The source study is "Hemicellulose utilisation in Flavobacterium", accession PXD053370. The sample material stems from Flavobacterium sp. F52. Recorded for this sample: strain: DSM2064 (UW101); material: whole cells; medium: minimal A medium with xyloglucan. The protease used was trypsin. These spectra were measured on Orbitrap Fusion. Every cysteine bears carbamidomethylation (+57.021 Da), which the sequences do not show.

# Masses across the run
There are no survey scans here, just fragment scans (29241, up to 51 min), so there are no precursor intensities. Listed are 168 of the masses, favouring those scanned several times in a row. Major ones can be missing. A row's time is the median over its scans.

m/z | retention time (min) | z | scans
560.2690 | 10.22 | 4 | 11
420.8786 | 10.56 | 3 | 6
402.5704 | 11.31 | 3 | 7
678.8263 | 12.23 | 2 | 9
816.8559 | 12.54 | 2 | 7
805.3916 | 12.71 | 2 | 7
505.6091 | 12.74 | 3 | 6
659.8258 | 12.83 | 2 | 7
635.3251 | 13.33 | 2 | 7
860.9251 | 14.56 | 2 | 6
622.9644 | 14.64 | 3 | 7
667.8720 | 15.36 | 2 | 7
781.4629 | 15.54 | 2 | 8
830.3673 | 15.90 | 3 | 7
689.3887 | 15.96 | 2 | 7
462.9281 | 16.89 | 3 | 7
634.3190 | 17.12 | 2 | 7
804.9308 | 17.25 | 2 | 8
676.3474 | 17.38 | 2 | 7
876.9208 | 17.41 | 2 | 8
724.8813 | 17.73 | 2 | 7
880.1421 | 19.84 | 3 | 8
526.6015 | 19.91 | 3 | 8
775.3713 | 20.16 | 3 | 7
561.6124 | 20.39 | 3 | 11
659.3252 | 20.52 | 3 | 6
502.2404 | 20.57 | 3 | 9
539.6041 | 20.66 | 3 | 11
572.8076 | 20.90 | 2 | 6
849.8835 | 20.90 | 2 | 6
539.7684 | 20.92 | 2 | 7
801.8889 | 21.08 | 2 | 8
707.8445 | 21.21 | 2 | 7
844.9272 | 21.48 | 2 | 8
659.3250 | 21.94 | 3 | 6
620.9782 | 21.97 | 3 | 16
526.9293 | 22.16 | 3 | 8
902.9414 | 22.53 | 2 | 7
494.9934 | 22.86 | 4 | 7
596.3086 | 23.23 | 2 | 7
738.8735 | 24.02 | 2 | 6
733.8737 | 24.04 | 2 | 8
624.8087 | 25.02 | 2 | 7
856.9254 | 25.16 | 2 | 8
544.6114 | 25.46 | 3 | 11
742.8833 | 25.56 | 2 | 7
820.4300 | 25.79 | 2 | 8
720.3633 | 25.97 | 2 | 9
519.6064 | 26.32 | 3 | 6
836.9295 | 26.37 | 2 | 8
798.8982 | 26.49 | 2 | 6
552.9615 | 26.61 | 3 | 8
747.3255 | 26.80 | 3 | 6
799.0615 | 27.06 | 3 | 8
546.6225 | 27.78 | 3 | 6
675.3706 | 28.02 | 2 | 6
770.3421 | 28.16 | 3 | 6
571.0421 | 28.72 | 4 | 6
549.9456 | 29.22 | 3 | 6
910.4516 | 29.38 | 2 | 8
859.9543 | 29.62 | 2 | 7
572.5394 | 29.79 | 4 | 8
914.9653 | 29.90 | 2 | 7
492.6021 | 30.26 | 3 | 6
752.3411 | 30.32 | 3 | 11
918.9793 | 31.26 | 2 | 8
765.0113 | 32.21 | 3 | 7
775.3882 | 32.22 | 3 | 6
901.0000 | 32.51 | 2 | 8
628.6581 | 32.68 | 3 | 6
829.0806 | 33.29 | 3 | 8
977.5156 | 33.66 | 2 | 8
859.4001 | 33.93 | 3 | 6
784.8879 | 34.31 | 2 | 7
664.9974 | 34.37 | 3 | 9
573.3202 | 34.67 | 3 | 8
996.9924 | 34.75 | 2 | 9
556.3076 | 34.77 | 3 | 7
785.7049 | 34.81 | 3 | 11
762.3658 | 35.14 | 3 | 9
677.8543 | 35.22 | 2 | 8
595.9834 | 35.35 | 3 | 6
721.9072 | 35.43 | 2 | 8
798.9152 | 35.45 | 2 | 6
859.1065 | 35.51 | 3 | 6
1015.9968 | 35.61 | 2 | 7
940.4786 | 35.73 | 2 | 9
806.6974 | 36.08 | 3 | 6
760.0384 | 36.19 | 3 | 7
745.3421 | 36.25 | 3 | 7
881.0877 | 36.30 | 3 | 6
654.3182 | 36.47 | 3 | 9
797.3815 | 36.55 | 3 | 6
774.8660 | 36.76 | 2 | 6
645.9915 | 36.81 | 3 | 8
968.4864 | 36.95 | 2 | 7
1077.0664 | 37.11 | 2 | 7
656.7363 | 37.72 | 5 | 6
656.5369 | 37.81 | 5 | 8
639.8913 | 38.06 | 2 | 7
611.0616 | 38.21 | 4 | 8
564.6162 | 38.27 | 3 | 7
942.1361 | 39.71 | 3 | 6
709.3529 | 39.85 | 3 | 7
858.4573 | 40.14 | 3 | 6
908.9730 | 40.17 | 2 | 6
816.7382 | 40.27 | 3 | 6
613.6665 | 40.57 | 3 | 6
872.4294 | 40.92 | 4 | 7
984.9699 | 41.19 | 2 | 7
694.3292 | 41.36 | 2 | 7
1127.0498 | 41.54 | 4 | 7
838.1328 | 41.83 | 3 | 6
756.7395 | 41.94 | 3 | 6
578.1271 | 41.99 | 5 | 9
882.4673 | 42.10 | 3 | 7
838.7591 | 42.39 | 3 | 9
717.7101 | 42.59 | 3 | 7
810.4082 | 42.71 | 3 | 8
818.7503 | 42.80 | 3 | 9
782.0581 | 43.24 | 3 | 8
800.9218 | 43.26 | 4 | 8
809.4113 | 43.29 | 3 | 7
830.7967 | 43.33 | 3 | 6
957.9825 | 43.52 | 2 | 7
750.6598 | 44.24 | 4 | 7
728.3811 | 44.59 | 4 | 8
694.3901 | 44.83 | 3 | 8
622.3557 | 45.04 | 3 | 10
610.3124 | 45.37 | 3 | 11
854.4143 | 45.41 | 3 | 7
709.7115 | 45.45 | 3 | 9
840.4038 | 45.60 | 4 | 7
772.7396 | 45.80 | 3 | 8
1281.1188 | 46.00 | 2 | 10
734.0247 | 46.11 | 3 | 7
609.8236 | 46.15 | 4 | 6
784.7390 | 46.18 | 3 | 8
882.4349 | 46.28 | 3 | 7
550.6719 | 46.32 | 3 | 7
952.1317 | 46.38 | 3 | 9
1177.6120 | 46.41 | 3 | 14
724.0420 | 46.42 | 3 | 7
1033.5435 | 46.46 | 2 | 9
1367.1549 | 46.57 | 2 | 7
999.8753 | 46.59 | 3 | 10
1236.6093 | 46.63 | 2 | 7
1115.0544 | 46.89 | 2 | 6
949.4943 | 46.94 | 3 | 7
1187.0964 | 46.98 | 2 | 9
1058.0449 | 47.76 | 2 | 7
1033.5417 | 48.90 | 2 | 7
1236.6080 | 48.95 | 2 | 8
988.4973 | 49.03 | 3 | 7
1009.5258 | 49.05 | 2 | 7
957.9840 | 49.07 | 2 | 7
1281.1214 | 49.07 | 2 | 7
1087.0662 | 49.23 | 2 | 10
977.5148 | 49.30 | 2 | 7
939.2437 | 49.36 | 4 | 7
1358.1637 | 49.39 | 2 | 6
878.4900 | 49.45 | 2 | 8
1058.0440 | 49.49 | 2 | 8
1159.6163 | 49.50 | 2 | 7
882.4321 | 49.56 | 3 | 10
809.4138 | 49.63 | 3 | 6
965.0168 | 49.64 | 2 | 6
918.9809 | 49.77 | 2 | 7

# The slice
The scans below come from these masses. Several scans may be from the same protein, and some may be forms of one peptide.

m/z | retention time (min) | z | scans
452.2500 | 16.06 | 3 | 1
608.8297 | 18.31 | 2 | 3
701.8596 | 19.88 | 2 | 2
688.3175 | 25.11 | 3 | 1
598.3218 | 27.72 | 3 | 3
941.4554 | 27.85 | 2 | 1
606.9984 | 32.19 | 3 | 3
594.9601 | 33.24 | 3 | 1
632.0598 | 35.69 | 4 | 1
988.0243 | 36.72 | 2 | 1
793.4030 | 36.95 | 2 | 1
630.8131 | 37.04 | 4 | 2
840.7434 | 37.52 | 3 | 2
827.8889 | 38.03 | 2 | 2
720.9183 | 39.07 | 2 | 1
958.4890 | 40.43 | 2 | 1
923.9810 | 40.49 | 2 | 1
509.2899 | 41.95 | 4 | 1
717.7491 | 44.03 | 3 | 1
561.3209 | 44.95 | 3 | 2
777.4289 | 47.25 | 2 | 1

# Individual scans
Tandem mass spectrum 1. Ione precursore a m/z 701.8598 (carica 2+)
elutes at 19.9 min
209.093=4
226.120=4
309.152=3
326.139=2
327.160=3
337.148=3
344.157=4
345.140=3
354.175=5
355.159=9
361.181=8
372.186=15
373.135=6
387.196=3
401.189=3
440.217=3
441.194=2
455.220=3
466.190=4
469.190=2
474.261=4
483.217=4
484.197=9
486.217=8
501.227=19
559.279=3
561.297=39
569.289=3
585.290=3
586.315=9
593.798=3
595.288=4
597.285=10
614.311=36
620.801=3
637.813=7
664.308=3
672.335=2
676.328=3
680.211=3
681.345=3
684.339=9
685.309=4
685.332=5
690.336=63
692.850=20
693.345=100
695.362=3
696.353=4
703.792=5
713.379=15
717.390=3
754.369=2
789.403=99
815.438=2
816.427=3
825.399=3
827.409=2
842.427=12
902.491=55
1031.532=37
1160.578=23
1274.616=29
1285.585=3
Peak identities: 361.181 is y3 +GER; 474.261 is y4 +L; 561.297 is y5 +S; 690.336 is y6 +E; 789.403 is y7 +V; 902.491 is y8 +I; 1031.532 is y9 +E; 1160.578 is y10 +E; 1274.616 is y11 +N; 637.813 is y11(2+); 372.186 is b3 +KNE; 501.227 is b4 +E; 614.311 is b5 +I; 713.379 is b6 +V; 842.427 is b7 +E; 344.157 is y3-NH3; 672.335 is y6-H2O; 226.120 is b2-NH3; 354.175 is b3-H2O; 355.159 is b3-NH3; 483.217 is b4-H2O; 484.197 is b4-NH3; 597.285 is b5-NH3; 695.362 is b6-H2O; 696.353 is b6-NH3; 825.399 is b7-NH3; 586.315 is a5; 692.850 is parent-H2O(2+); 693.345 is parent-NH3(2+); 373.135 is int(NEE); 486.217 is int(NEEI)
Leading candidate: KNEEIVESLGER - 99%
From: DNA-directed RNA polymerase subunit beta' (rpoC, A0A444W0W1, Flavobacterium anhuiense)

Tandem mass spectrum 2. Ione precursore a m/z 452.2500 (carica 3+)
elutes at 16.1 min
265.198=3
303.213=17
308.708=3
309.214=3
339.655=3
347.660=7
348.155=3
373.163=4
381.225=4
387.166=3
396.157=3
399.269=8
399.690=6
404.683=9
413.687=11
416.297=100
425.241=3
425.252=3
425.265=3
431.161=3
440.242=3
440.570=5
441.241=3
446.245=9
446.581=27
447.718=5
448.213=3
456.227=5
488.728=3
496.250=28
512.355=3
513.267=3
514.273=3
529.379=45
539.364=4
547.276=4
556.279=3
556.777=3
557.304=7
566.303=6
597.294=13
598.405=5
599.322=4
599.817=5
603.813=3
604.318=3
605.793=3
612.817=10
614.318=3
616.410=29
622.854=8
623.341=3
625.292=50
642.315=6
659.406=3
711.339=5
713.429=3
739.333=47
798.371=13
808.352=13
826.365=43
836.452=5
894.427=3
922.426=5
Peak identities: 303.213 is y2 +KR; 416.297 is y3 +L; 529.379 is y4 +L; 616.410 is y5 +S; 308.708 is y5(2+); 381.225 is b3 +[Gln->pyro-Glu]-QLR; 496.250 is b4 +D; 625.292 is b5 +E; 739.333 is b6 +N; 826.365 is b7 +S; 413.687 is b7(2+); 399.269 is y3-NH3; 512.355 is y4-NH3; 598.405 is y5-H2O; 713.429 is y6-NH3; 557.304 is y9-NH3(2+); 808.352 is b7-H2O; 404.683 is b7-H2O(2+); 922.426 is b8-NH3; 597.294 is a5; 711.339 is a6; 798.371 is a7; 446.245 is parent-H2O(3+); 446.581 is parent-NH3(3+)
Leading candidate: [Gln->pyro-Glu]-QLRDENSLLKR - 99%
From: a variant or close relative of DNA-directed RNA polymerase subunit beta' (rpoC, A0A444W0W1, Flavobacterium anhuiense)

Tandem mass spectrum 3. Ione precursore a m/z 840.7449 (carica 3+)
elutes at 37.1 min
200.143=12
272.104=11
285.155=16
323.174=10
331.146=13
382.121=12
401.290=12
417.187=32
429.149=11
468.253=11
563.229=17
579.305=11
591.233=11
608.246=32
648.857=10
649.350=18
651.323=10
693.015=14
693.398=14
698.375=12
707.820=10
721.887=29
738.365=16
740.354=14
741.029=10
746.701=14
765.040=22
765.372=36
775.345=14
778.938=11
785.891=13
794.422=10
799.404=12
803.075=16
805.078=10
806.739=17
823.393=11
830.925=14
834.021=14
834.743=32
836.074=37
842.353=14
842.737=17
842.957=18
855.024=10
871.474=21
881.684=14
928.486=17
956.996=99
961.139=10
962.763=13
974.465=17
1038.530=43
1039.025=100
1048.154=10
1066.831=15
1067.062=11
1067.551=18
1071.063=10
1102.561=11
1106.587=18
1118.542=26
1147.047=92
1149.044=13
Peak identities: 401.290 is y3 +IIR; 721.887 is y12(2+); 928.486 is y17(2+); 956.996 is y18(2+) +G; 1038.530 is y19(2+) +Y; 1118.542 is y20(2+) +C; 1147.047 is y21(2+) +G; 765.040 is y21(3+); 285.155 is b3 +NLG; 608.246 is b5 +CY; 591.233 is b5-NH3; 200.143 is a2; 834.743 is parent-H2O(3+); 765.372 is y21(3+) iso1; 1039.025 is y19(2+) iso1
Leading candidate: NLGCYGDGGAIFTNDDKLAHIIR - 90%
From: DegT/DnrJ/EryC1/StrS aminotransferase (NU08_1484, A0A444W1N8, Flavobacterium anhuiense)

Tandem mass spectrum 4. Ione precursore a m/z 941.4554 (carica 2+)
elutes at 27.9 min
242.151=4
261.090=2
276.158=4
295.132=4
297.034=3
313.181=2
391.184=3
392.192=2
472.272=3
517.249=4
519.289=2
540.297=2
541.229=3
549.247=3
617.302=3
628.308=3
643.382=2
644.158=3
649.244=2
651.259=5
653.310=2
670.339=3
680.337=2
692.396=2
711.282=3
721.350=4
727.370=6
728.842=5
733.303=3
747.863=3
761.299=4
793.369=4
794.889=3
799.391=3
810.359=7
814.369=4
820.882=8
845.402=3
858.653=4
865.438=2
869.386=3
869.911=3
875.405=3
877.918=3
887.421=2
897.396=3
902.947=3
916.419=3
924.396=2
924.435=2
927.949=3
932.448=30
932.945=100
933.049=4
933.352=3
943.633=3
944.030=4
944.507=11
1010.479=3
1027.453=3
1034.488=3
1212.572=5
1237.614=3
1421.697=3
Peak identities: 276.158 is y2 +EK; 391.184 is y3 +D; 549.247 is y5 +SA; 1027.453 is y9; 1212.572 is y11 +GK; 820.882 is y15(2+); 242.151 is b2 +QI; 670.339 is b6; 727.370 is b7 +G; 653.310 is b6-NH3; 794.889 is b15-H2O(2+); 932.448 is parent-H2O(2+); 932.945 is parent-NH3(2+)
Leading candidate: QIAEDLGKLDSYSADEK - 90%

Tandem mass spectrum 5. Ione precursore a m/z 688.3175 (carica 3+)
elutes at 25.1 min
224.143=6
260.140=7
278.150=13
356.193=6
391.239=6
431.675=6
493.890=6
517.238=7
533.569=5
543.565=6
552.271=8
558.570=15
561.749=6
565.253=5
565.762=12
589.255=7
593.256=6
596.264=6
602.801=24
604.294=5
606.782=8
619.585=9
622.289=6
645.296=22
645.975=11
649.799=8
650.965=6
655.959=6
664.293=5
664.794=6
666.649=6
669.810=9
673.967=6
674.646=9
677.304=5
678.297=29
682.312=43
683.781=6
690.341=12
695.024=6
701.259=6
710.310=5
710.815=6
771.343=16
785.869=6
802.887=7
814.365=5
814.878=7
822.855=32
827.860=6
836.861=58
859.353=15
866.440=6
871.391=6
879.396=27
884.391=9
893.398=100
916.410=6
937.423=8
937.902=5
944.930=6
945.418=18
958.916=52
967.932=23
Peak identities: 278.150 is y2 +MK; 391.239 is y3 +I; 602.801 is y9(2+); 859.353 is b7; 565.253 is b9(2+) +NR; 678.297 is b11(2+) +PE; 771.343 is b12(2+) +W; 836.861 is b13(2+) +M; 893.398 is b14(2+) +I; 958.916 is b15(2+) +M; 260.140 is y2-H2O; 827.860 is b13-H2O(2+); 884.391 is b14-H2O(2+); 682.312 is parent-H2O(3+)
Leading candidate: ESNENRENRPEWMIMK - 90%
From: DNA-directed RNA polymerase subunit beta' (rpoC, A0A444W0W1, Flavobacterium anhuiense)

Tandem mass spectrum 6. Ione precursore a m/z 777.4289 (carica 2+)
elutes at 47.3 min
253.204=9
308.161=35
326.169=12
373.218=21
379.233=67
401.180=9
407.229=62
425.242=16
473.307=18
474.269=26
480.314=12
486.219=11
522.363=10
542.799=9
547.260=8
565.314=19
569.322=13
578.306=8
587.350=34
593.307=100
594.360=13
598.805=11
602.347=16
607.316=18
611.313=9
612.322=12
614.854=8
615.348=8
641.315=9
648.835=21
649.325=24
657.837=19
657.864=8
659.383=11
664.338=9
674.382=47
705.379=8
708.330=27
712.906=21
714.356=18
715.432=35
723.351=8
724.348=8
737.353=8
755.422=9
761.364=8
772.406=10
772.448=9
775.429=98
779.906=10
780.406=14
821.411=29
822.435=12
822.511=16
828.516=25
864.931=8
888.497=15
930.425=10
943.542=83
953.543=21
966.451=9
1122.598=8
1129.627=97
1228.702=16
Peak identities: 473.307 is y4; 602.347 is y5 +E; 715.432 is y6 +L; 828.516 is y7 +I; 943.542 is y8 +D; 1129.627 is y9 +W; 565.314 is y9(2+); 1228.702 is y10 +V; 614.854 is y10(2+); 712.906 is y12(2+) +PV; 326.169 is b3 +EPV; 425.242 is b4 +V; 611.313 is b5 +W; 308.161 is b3-H2O; 407.229 is b4-H2O; 593.307 is b5-H2O; 708.330 is b6-H2O; 821.411 is b7-H2O; 401.180 is int(VWD)
Leading candidate: EPVVWDILENVIK - 99%
From: DNA-directed RNA polymerase subunit beta' (rpoC, A0A444W0W1, Flavobacterium anhuiense)
Probable co-eluting peptide: IPVIVATQMMETMITSLTPTR, 3+, precursor 778.41. Ions: 373.218 is y3; 474.269 is y4; 522.363 is b5; 587.350 is y5; 674.382 is y6; 775.429 is y7; 822.511 is b8; 953.543 is b9

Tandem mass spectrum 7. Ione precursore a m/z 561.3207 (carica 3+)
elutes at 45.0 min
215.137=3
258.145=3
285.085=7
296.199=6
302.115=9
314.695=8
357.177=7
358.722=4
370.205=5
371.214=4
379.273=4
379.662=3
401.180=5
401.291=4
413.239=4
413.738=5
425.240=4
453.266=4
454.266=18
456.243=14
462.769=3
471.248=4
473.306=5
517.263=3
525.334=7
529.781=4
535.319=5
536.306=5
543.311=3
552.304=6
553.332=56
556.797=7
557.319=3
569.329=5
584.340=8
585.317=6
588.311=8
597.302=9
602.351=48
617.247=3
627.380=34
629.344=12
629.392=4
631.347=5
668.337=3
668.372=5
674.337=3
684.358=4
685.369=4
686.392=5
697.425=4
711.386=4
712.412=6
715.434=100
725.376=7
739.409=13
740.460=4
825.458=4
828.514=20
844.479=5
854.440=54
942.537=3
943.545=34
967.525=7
Compared with scan 6, the neutral mass is about 128.10 Da heavier. The peaks in common include that scan's y4, y5, y6, y7 and y8. Shifted by that mass: scan 6's b3 to 454.266 (b4 here), b4 to 553.332 (b5 here), b5 to 739.409 (b6 here).
Peak identities: 473.306 is y4; 602.351 is y5 +E; 715.434 is y6 +L; 828.514 is y7 +I; 943.545 is y8 +D; 258.145 is b2 +KE; 454.266 is b4 +PV; 553.332 is b5 +V; 739.409 is b6 +W; 370.205 is b6(2+); 854.440 is b7 +D; 967.525 is b8 +I; 584.340 is y5-H2O; 585.317 is y5-NH3; 697.425 is y6-H2O; 556.797 is y9-NH3(2+); 535.319 is b5-H2O; 536.306 is b5-NH3; 296.199 is int(PVV); 302.115 is int(WD); 357.177 is int(LEN); 401.180 is int(VWD); 425.240 is int(EPVV); 456.243 is int(LENV); 471.248 is int(DILE); 597.302 is int(PVVWD)
Leading candidate: KEPVVWDILENVIK - 99%
From: DNA-directed RNA polymerase subunit beta' (rpoC, A0A444W0W1, Flavobacterium anhuiense)

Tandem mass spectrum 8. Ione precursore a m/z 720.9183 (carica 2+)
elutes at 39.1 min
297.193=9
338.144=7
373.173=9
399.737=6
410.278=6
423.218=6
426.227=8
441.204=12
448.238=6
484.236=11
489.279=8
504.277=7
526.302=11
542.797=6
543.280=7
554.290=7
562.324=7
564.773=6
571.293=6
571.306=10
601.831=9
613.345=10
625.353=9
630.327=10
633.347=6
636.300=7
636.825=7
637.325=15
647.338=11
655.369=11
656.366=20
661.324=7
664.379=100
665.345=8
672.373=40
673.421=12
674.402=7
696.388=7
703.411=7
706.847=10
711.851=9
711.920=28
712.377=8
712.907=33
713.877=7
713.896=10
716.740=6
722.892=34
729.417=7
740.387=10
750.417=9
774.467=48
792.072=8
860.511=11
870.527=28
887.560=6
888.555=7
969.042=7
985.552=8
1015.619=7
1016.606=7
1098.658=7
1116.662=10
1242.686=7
Peak identities: 448.238 is y4; 674.402 is y6 +LL; 870.527 is y8 +PV; 985.552 is y9 +D; 1242.686 is y12 +GSI; 571.306 is b6
Leading candidate: VVGSIDPVLLSDVK - 90%

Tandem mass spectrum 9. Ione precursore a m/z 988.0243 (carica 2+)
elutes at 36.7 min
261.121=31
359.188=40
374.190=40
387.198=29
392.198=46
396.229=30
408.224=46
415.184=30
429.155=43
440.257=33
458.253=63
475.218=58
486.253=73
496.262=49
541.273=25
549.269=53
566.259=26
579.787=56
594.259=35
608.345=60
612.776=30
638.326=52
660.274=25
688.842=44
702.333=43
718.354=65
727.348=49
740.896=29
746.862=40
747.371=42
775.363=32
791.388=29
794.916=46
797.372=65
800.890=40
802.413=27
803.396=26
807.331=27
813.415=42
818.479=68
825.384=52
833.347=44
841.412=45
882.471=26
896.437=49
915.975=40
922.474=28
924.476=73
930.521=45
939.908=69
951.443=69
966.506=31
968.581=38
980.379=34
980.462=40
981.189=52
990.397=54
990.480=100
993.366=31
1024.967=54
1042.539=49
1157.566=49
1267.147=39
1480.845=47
Peak identities: 408.224 is y3 +NFK; 608.345 is y5 +LS; 818.479 is y7 +PI; 1157.566 is b12; 740.896 is b15(2+) +PIL; 541.273 is b7-H2O; 392.198 is b9-H2O(2+)
Leading candidate: KSTAGGGEIIENPILSNFK - 60%
From: DNA-directed RNA polymerase subunit beta' (rpoC, A0A444W0W1, Flavobacterium anhuiense), if the peptide is right

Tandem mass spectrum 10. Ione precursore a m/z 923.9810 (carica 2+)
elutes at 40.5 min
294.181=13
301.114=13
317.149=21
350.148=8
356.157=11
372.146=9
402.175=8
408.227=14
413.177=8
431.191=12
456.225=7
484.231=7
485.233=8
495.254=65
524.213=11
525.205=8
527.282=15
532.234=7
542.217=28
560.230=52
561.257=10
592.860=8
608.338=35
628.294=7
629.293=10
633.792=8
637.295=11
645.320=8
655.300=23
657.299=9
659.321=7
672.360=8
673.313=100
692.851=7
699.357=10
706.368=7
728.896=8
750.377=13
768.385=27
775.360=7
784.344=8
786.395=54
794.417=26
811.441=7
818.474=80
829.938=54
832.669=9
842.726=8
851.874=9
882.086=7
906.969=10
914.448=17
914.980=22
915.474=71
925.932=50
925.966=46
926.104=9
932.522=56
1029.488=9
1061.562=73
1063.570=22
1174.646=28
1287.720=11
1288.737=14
Peak identities: 294.181 is y2 +FK; 408.227 is y3 +N; 495.254 is y4 +S; 608.338 is y5 +L; 818.474 is y7 +PI; 932.522 is y8 +N; 1061.562 is y9 +E; 1174.646 is y10 +I; 1287.720 is y11 +I; 794.417 is y15(2+); 829.938 is y16(2+) +A; 317.149 is b4; 431.191 is b6 +GG; 560.230 is b7 +E; 673.313 is b8 +I; 786.395 is b9 +I; 1029.488 is b11 +EN; 728.896 is y13-NH3(2+); 356.157 is b5-H2O; 413.177 is b6-H2O; 542.217 is b7-H2O; 655.300 is b8-H2O; 768.385 is b9-H2O; 532.234 is a7; 645.320 is a8; 914.980 is parent-H2O(2+); 915.474 is parent-NH3(2+); 301.114 is int(GGGE)
Leading candidate: STAGGGEIIENPILSNFK - 99%
From: DNA-directed RNA polymerase subunit beta' (rpoC, A0A444W0W1, Flavobacterium anhuiense)

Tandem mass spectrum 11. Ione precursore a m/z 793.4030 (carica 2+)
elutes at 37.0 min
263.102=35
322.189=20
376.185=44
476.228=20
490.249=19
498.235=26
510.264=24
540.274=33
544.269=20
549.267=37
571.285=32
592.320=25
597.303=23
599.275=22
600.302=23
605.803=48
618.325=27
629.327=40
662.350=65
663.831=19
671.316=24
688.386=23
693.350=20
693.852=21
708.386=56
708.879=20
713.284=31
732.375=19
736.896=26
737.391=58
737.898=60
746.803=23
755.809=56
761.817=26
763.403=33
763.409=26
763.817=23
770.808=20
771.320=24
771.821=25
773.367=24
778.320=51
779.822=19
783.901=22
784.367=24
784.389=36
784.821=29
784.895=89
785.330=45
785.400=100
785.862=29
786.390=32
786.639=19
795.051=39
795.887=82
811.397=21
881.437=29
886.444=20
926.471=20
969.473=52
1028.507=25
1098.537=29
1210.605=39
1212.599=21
Peak identities: 498.235 is y4; 969.473 is y8; 549.267 is y9(2+) +Q; 1210.605 is y10 +L; 605.803 is y10(2+); 662.350 is y11(2+) +I; 263.102 is b2 +DF; 376.185 is b3 +I; 476.228 is y8-H2O(2+); 600.302 is b5-NH3; 784.389 is parent-H2O(2+)
Leading candidate: DFILQN[Deamidated]DKLYGMK - 30%
From: DNA-directed RNA polymerase subunit beta' (rpoC, A0A444W0W1, Flavobacterium anhuiense), if the peptide is right

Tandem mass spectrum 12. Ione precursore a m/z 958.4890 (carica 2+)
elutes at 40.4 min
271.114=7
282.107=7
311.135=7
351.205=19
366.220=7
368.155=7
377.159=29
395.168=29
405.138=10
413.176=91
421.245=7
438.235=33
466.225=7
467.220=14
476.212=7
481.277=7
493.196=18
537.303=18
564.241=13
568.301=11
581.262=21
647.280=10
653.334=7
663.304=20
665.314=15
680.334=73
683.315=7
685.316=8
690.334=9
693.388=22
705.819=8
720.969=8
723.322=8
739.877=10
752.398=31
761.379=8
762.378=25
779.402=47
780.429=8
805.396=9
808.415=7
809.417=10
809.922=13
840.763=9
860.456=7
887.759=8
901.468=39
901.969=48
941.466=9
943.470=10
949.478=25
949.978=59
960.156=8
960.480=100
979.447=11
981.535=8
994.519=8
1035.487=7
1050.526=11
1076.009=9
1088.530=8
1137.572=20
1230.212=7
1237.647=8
Peak identities: 351.205 is y3 +FGK; 438.235 is y4 +S; 537.303 is y5 +V; 693.388 is y7 +GV; 808.415 is y8 +D; 1050.526 is y10 +EI; 1137.572 is y11 +S; 752.398 is y15(2+); 809.417 is y16(2+) +N; 901.468 is y18(2+) +PS; 413.176 is b4; 581.262 is b6 +PA; 680.334 is b7 +V; 779.402 is b8 +V; 282.107 is b3-NH3; 395.168 is b4-H2O; 493.196 is b5-NH3; 564.241 is b6-NH3; 663.304 is b7-NH3; 761.379 is b8-H2O; 762.378 is b8-NH3; 949.478 is parent-H2O(2+); 949.978 is parent-NH3(2+); 467.220 is int(PSNPA); 809.922 is y16(2+) iso1; 901.969 is y18(2+) iso1
Leading candidate: NPSNPAVVSEIDGVVSFGK - 99%
From: DNA-directed RNA polymerase subunit beta' (rpoC, A0A444W0W1, Flavobacterium anhuiense)

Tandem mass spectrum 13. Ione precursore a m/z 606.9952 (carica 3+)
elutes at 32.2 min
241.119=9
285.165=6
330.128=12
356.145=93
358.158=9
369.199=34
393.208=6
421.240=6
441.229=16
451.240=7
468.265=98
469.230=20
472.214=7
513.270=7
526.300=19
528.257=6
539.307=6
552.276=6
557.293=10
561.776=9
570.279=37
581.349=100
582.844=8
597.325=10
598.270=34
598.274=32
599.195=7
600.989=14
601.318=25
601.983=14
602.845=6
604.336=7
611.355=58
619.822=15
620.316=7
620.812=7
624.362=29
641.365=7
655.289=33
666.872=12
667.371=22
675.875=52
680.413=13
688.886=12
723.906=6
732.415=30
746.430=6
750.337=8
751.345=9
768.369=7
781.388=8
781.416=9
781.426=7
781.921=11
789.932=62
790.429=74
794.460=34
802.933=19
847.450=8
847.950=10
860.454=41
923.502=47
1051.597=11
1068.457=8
Peak identities: 369.199 is y3 +GHR; 468.265 is y4 +V; 581.349 is y5 +I; 680.413 is y6 +V; 794.460 is y7 +N; 923.502 is y8 +E; 1051.597 is y9 +K; 526.300 is y9(2+); 582.844 is y10(2+) +L; 611.355 is y11(2+) +G; 675.875 is y12(2+) +E; 732.415 is y13(2+) +L; 789.932 is y14(2+) +D; 847.450 is y15(2+) +D; 241.119 is b2 +[Delta:H(2)C(2)]-VD; 356.145 is b3 +D; 469.230 is b4 +L; 598.270 is b5 +E; 655.289 is b6 +G; 768.369 is b7 +L; 570.279 is b10(2+) +KEN; 619.822 is b11(2+) +V; 451.240 is y4-NH3; 602.845 is y11-NH3(2+); 666.872 is y12-H2O(2+); 667.371 is y12-NH3(2+); 723.906 is y13-NH3(2+); 781.416 is y14-NH3(2+); 561.776 is b10-NH3(2+); 441.229 is a4; 600.989 is parent-H2O(3+); 601.318 is parent-NH3(3+); 358.158 is int(DLE); 781.921 is y14-NH3(2+) iso1; 790.429 is y14(2+) iso1; 847.950 is y15(2+) iso1
Leading candidate: [Delta:H(2)C(2)]-VDDLEGLKENVIVGHR - 80%
From: DNA-directed RNA polymerase subunit beta' (rpoC, A0A444W0W1, Flavobacterium anhuiense), if the peptide is right

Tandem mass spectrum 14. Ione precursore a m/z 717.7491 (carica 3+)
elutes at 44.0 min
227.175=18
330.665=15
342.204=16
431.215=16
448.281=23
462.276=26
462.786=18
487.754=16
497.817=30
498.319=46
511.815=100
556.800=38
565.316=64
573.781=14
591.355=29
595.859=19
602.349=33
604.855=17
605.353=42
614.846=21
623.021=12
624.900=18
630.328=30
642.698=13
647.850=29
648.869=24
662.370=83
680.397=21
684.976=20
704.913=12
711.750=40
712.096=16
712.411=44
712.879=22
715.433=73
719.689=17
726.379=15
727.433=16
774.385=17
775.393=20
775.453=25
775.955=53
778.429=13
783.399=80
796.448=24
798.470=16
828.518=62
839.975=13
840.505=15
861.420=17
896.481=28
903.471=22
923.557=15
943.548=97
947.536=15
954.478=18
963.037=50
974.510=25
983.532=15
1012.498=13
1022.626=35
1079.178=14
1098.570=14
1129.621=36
Against scan 7, this peptide measures about 469.29 Da heavier. The peaks in common include scan 7's y5, y6, y7 and y8. Shifted by that mass, divided by the ion's charge: scan 7's b2 to 727.433 (b6 here), b4 to 923.557 (b8 here), b5 to 1022.626 (b9 here), b6(2+) to 604.855 (b10(2+) here).
Peak identities: 602.349 is y5; 715.433 is y6 +L; 828.518 is y7 +I; 943.548 is y8 +D; 1129.621 is y9 +W; 565.316 is y9(2+); 614.846 is y10(2+) +V; 963.037 is y16(2+); 227.175 is b2 +II; 342.204 is b3 +D; 727.433 is b6 +KKE; 923.557 is b8 +PV; 462.276 is b8(2+); 1022.626 is b9 +V; 511.815 is b9(2+); 604.855 is b10(2+) +W; 662.370 is b11(2+) +D; 775.453 is b13(2+) +IL; 839.975 is b14(2+) +E; 556.800 is y9-NH3(2+); 711.750 is parent-H2O(3+)
Leading candidate: IIDKKEPVVWDILENVIK - 99%
From: DNA-directed RNA polymerase subunit beta' (rpoC, A0A444W0W1, Flavobacterium anhuiense)

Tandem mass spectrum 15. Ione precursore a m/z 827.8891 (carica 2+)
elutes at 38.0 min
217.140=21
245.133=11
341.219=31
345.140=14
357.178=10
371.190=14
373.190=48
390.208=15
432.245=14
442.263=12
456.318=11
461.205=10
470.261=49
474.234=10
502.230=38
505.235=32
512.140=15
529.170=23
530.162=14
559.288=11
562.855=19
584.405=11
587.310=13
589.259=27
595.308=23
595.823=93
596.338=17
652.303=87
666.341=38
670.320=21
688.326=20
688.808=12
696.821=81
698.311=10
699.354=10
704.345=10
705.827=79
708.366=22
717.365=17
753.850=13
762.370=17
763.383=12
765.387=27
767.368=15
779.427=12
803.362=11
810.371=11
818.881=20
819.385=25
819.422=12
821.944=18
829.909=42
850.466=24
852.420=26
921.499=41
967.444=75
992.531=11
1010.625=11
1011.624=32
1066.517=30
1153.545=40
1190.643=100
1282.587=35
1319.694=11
Peak identities: 390.208 is y3 +NTR; 505.235 is y4 +D; 652.303 is y5 +F; 765.387 is y6 +L; 852.420 is y7 +S; 967.444 is y8 +D; 1066.517 is y9 +V; 1153.545 is y10 +S; 1282.587 is y11 +E; 705.827 is y12(2+) +Q; 762.370 is y13(2+) +L; 245.133 is b2 +ML; 373.190 is b3 +Q; 502.230 is b4 +E; 589.259 is b5 +S; 688.326 is b6 +V; 803.362 is b7 +D; 696.821 is y12-H2O(2+); 753.850 is y13-NH3(2+); 670.320 is b6-H2O; 474.234 is a4; 818.881 is parent-H2O(2+); 345.140 is int(QES); 371.190 is int(LQE); 819.385 is parent-H2O(2+) iso1
Leading candidate: MLQESVDSLFDNTR - 99%
From: DNA-directed RNA polymerase subunit beta' (rpoC, A0A444W0W1, Flavobacterium anhuiense)

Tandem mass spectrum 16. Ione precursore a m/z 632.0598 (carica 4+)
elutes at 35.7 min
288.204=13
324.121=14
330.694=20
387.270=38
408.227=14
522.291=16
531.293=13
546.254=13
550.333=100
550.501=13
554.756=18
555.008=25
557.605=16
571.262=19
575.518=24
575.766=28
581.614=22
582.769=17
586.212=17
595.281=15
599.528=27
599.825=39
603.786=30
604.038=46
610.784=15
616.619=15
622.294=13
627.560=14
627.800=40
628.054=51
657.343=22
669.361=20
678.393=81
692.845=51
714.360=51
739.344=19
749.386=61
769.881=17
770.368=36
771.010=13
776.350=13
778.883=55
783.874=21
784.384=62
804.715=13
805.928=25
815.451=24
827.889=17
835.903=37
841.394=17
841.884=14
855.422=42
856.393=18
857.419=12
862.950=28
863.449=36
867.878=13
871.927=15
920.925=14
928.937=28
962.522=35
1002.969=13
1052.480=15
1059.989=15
Peak identities: 288.204 is y2 +LR; 387.270 is y3 +V; 550.333 is y4 +Y; 678.393 is y5 +Q; 815.451 is y6 +H; 408.227 is y6(2+); 962.522 is y7 +F; 531.293 is y8(2+) +V; 599.825 is y9(2+) +H; 657.343 is y10(2+) +D; 714.360 is y11(2+) +N; 778.883 is y12(2+) +E; 835.903 is y13(2+) +N; 557.605 is y13(3+); 928.937 is y15(2+) +DA; 1059.989 is y17(2+) +DF; 739.344 is y18(3+) +P; 554.756 is y18(4+); 575.518 is y19(4+) +T[Dehydrated]; 804.715 is y20(3+) +I; 603.786 is y20(4+); 522.291 is b5; 669.361 is b6 +F; 784.384 is b7 +D; 855.422 is b8 +A; 616.619 is b16(3+); 769.881 is y12-H2O(2+); 770.368 is y12-NH3(2+); 627.560 is parent-H2O(4+); 627.800 is parent-NH3(4+); 555.008 is y18(4+) iso1; 575.766 is y19(4+) iso1; 604.038 is y20(4+) iso1; 628.054 is parent-NH3(4+) iso1
Leading candidate: IIT[Dehydrated]PDFDANENDHVFHQYVLR - 75%; else IITPD[Dehydrated]FDANENDHVFHQYVLR - 5%
From: a variant or close relative of DegT/DnrJ/EryC1/StrS aminotransferase (NU08_1484, A0A444W1N8, Flavobacterium anhuiense)

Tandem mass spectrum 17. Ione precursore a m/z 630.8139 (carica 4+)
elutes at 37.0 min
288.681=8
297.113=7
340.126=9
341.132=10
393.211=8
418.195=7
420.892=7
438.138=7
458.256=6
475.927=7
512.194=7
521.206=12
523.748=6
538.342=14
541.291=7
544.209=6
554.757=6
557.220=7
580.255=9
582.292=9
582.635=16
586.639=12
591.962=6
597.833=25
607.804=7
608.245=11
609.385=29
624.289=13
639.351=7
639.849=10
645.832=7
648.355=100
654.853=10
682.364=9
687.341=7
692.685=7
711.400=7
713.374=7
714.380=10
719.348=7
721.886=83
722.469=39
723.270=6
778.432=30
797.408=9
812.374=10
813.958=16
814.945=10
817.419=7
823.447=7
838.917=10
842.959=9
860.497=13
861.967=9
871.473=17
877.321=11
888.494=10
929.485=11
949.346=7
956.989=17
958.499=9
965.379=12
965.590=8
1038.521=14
Same neutral mass as scan 3, at another charge and at about the same time. Shared peaks include that scan's b5, y12(2+), y18(2+) and y19(2+).
Peak identities: 538.342 is y4; 609.385 is y5 +A; 722.469 is y6 +L; 965.590 is y8 +DK; 597.833 is y10(2+) +ND; 648.355 is y11(2+) +T; 721.886 is y12(2+) +F; 778.432 is y13(2+) +I; 813.958 is y14(2+) +A; 956.989 is y18(2+); 1038.521 is y19(2+) +Y; 692.685 is y19(3+); 608.245 is b5; 965.379 is b10; 639.351 is y11-H2O(2+); 639.849 is y11-NH3(2+); 713.374 is y12-NH3(2+); 861.967 is y16-H2O(2+); 877.321 is b9-NH3; 580.255 is a5
Leading candidate: NLGCYGDGGAIFTNDDKLAHIIR - 99%
From: DegT/DnrJ/EryC1/StrS aminotransferase (NU08_1484, A0A444W1N8, Flavobacterium anhuiense)

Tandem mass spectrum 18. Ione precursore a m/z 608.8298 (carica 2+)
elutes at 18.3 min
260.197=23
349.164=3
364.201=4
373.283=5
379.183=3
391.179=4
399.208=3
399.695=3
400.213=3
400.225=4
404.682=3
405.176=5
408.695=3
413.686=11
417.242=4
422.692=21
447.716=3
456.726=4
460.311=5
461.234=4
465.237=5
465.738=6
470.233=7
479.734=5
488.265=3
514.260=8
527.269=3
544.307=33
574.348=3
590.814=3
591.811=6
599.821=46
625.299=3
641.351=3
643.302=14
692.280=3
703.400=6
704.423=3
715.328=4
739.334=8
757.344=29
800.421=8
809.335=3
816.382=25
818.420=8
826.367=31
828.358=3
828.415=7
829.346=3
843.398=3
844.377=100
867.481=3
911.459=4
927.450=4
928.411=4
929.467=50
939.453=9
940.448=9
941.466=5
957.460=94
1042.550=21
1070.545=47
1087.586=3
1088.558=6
Peak identities: 260.197 is y2 +LK; 373.283 is y3 +L; 460.311 is y4 +S; 574.348 is y5 +N; 703.400 is y6 +E; 818.420 is y7 +D; 544.307 is y9(2+) +LR; 514.260 is b4; 643.302 is b5 +E; 757.344 is b6 +N; 844.377 is b7 +S; 422.692 is b7(2+); 957.460 is b8 +L; 1070.545 is b9 +L; 739.334 is b6-H2O; 826.367 is b7-H2O; 413.686 is b7-H2O(2+); 939.453 is b8-H2O; 470.233 is b8-H2O(2+); 816.382 is a7; 929.467 is a8; 1042.550 is a9; 599.821 is parent-H2O(2+); 940.448 is b8-H2O iso1
Leading candidate: ELRDENSLLK - 99%
From: DNA-directed RNA polymerase subunit beta' (rpoC, A0A444W0W1, Flavobacterium anhuiense)

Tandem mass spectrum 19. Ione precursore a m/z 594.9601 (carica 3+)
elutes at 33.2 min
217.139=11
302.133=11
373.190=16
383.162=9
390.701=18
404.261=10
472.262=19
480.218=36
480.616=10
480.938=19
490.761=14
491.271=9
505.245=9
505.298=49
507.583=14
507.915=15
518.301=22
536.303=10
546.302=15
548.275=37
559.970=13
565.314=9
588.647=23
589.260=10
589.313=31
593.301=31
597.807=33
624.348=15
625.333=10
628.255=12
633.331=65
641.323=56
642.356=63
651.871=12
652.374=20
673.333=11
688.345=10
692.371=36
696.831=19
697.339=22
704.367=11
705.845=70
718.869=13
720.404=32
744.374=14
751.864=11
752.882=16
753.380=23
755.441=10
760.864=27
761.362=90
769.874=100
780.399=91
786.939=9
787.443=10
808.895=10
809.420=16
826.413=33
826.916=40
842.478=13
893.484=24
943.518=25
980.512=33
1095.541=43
Against scan 15, the neutral mass is about 128.09 Da heavier. The peaks in common include that scan's b3 and b5. Moved by the same mass: that scan's y3 to 518.301 (y4 here), y4 to 633.331 (y5 here), y5 to 780.399 (y6 here), y6 to 893.484 (y7 here), y7 to 980.512 (y8 here).
Peak identities: 404.261 is y3 +TRK; 518.301 is y4 +N; 633.331 is y5 +D; 780.399 is y6 +F; 390.701 is y6(2+); 893.484 is y7 +L; 980.512 is y8 +S; 490.761 is y8(2+); 1095.541 is y9 +D; 548.275 is y9(2+); 597.807 is y10(2+) +V; 641.323 is y11(2+) +S; 705.845 is y12(2+) +E; 769.874 is y13(2+) +Q; 826.413 is y14(2+) +L; 373.190 is b3 +MLQ; 589.260 is b5 +ES; 697.339 is y12-NH3(2+); 760.864 is y13-H2O(2+); 761.362 is y13-NH3(2+); 217.139 is a2; 302.133 is int(SVD); 826.916 is y14(2+) iso1
Leading candidate: MLQESVDSLFDNTRK - 99%
From: DNA-directed RNA polymerase subunit beta' (rpoC, A0A444W0W1, Flavobacterium anhuiense)
Probable co-eluting peptide: DNLHIVFTSLHGTSIK, 3+, precursor 594.65. Ions: 480.218 is b4; 505.298 is y5; 593.301 is b5; 642.356 is y6; 692.371 is b6; 755.441 is y7; 943.518 is y9

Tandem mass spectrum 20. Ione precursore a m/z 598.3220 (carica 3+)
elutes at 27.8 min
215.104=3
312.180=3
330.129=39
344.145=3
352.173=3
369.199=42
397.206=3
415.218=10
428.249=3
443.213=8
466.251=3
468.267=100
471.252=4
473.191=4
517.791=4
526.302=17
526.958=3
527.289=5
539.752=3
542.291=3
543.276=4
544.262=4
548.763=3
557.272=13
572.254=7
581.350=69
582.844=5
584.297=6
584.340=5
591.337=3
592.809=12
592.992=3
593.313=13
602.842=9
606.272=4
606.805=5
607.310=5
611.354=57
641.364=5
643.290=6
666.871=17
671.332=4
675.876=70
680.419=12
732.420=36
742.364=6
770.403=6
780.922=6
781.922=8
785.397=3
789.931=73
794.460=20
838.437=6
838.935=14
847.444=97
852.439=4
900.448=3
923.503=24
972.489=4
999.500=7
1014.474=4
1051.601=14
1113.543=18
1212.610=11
Peak identities: 312.180 is y2 +HR; 369.199 is y3 +G; 468.267 is y4 +V; 581.350 is y5 +I; 680.419 is y6 +V; 794.460 is y7 +N; 923.503 is y8 +E; 1051.601 is y9 +K; 526.302 is y9(2+); 582.844 is y10(2+) +L; 611.354 is y11(2+) +G; 675.876 is y12(2+) +E; 732.420 is y13(2+) +L; 789.931 is y14(2+) +D; 526.958 is y14(3+); 847.444 is y15(2+) +D; 215.104 is b2 +VD; 330.129 is b3 +D; 443.213 is b4 +L; 572.254 is b5 +E; 742.364 is b7 +GL; 999.500 is b9 +KE; 1113.543 is b10 +N; 557.272 is b10(2+); 1212.610 is b11 +V; 606.805 is b11(2+); 352.173 is y3-NH3; 517.791 is y9-NH3(2+); 602.842 is y11-NH3(2+); 666.871 is y12-H2O(2+); 780.922 is y14-H2O(2+); 838.437 is y15-H2O(2+); 838.935 is y15-NH3(2+); 852.439 is b8-H2O; 548.763 is b10-NH3(2+); 415.218 is a4; 544.262 is a5; 344.145 is int(DDL); 428.249 is int(EGLK); 471.252 is int(KENV); 527.289 is y14(3+) iso1; 607.310 is b11(2+) iso1
Leading candidate: VDDLEGLKENVIVGHR - 99%
From: DNA-directed RNA polymerase subunit beta' (rpoC, A0A444W0W1, Flavobacterium anhuiense)

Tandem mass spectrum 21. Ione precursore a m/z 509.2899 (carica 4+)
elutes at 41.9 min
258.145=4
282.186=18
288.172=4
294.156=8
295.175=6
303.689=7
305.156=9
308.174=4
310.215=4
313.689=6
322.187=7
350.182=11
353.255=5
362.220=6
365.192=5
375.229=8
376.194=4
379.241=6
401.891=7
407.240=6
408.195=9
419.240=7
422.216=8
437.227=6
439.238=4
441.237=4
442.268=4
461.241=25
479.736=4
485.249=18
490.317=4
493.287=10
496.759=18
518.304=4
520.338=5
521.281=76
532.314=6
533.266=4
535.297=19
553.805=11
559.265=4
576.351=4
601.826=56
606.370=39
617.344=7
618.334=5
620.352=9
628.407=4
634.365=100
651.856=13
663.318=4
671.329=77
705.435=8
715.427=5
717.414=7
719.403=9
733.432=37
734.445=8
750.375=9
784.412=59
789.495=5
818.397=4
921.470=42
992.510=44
Peak identities: 322.187 is y2 +FR; 485.249 is y3 +Y; 671.329 is y4 +W; 784.412 is y5 +I; 921.470 is y6 +H; 461.241 is y6(2+); 992.510 is y7 +A; 496.759 is y7(2+); 601.826 is y9(2+) +PI; 294.156 is b3 +VGH; 407.240 is b4 +I; 521.281 is b5 +N; 634.365 is b6 +L; 733.432 is b7 +V; 617.344 is b6-NH3; 715.427 is b7-H2O; 493.287 is a5; 606.370 is a6; 705.435 is a7; 308.174 is int(GHI); 365.192 is int(HIN); 419.240 is int(PIAH); 422.216 is int(GHIN); 437.227 is int(HIW)
Leading candidate: VGHINLVVPIAHIWYFR - 99%
From: DNA-directed RNA polymerase subunit beta' (rpoC, A0A444W0W1, Flavobacterium anhuiense)

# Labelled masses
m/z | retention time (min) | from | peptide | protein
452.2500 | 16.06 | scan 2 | [Gln->pyro-Glu]-QLRDENSLLKR | a variant or close relative of rpoC
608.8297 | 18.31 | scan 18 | ELRDENSLLK | rpoC
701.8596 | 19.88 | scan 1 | KNEEIVESLGER | rpoC
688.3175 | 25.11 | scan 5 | ESNENRENRPEWMIMK | rpoC
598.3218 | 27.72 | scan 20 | VDDLEGLKENVIVGHR | rpoC
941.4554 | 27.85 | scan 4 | QIAEDLGKLDSYSADEK | -
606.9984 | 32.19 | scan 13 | [Delta:H(2)C(2)]-VDDLEGLKENVIVGHR (uncertain) | rpoC, if the peptide is right
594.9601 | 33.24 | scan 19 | MLQESVDSLFDNTRK | rpoC
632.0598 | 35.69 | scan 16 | IIT[Dehydrated]PDFDANENDHVFHQYVLR (site uncertain) | a variant or close relative of DegT/DnrJ/EryC1/StrS aminotransferase (A0A444W1N8)
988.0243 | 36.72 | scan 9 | KSTAGGGEIIENPILSNFK (uncertain) | rpoC, if the peptide is right
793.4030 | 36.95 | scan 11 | DFILQN[Deamidated]DKLYGMK (only a guess) | rpoC, if the peptide is right
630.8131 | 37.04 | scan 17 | NLGCYGDGGAIFTNDDKLAHIIR | DegT/DnrJ/EryC1/StrS aminotransferase (A0A444W1N8)
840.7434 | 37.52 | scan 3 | NLGCYGDGGAIFTNDDKLAHIIR | DegT/DnrJ/EryC1/StrS aminotransferase (A0A444W1N8)
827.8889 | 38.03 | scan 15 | MLQESVDSLFDNTR | rpoC
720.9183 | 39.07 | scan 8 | VVGSIDPVLLSDVK | -
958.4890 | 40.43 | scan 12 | NPSNPAVVSEIDGVVSFGK | rpoC
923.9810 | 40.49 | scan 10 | STAGGGEIIENPILSNFK | rpoC
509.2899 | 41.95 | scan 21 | VGHINLVVPIAHIWYFR | rpoC
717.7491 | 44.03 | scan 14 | IIDKKEPVVWDILENVIK | rpoC
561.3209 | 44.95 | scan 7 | KEPVVWDILENVIK | rpoC
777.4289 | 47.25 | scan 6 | EPVVWDILENVIK | rpoC

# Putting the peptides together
- Scans 1, 2, 5, 6, 7, 10, 12, 14, 15, 18, 19, 20 and 21: 13 peptides of DNA-directed RNA polymerase subunit beta' (rpoC, A0A444W0W1, Flavobacterium anhuiense) or of its close relatives. Scans 9, 11 and 13 may belong here too.
- Scans 3, 16 and 17: 2 peptides of DegT/DnrJ/EryC1/StrS aminotransferase (NU08_1484, A0A444W1N8, Flavobacterium anhuiense) or of its close relatives.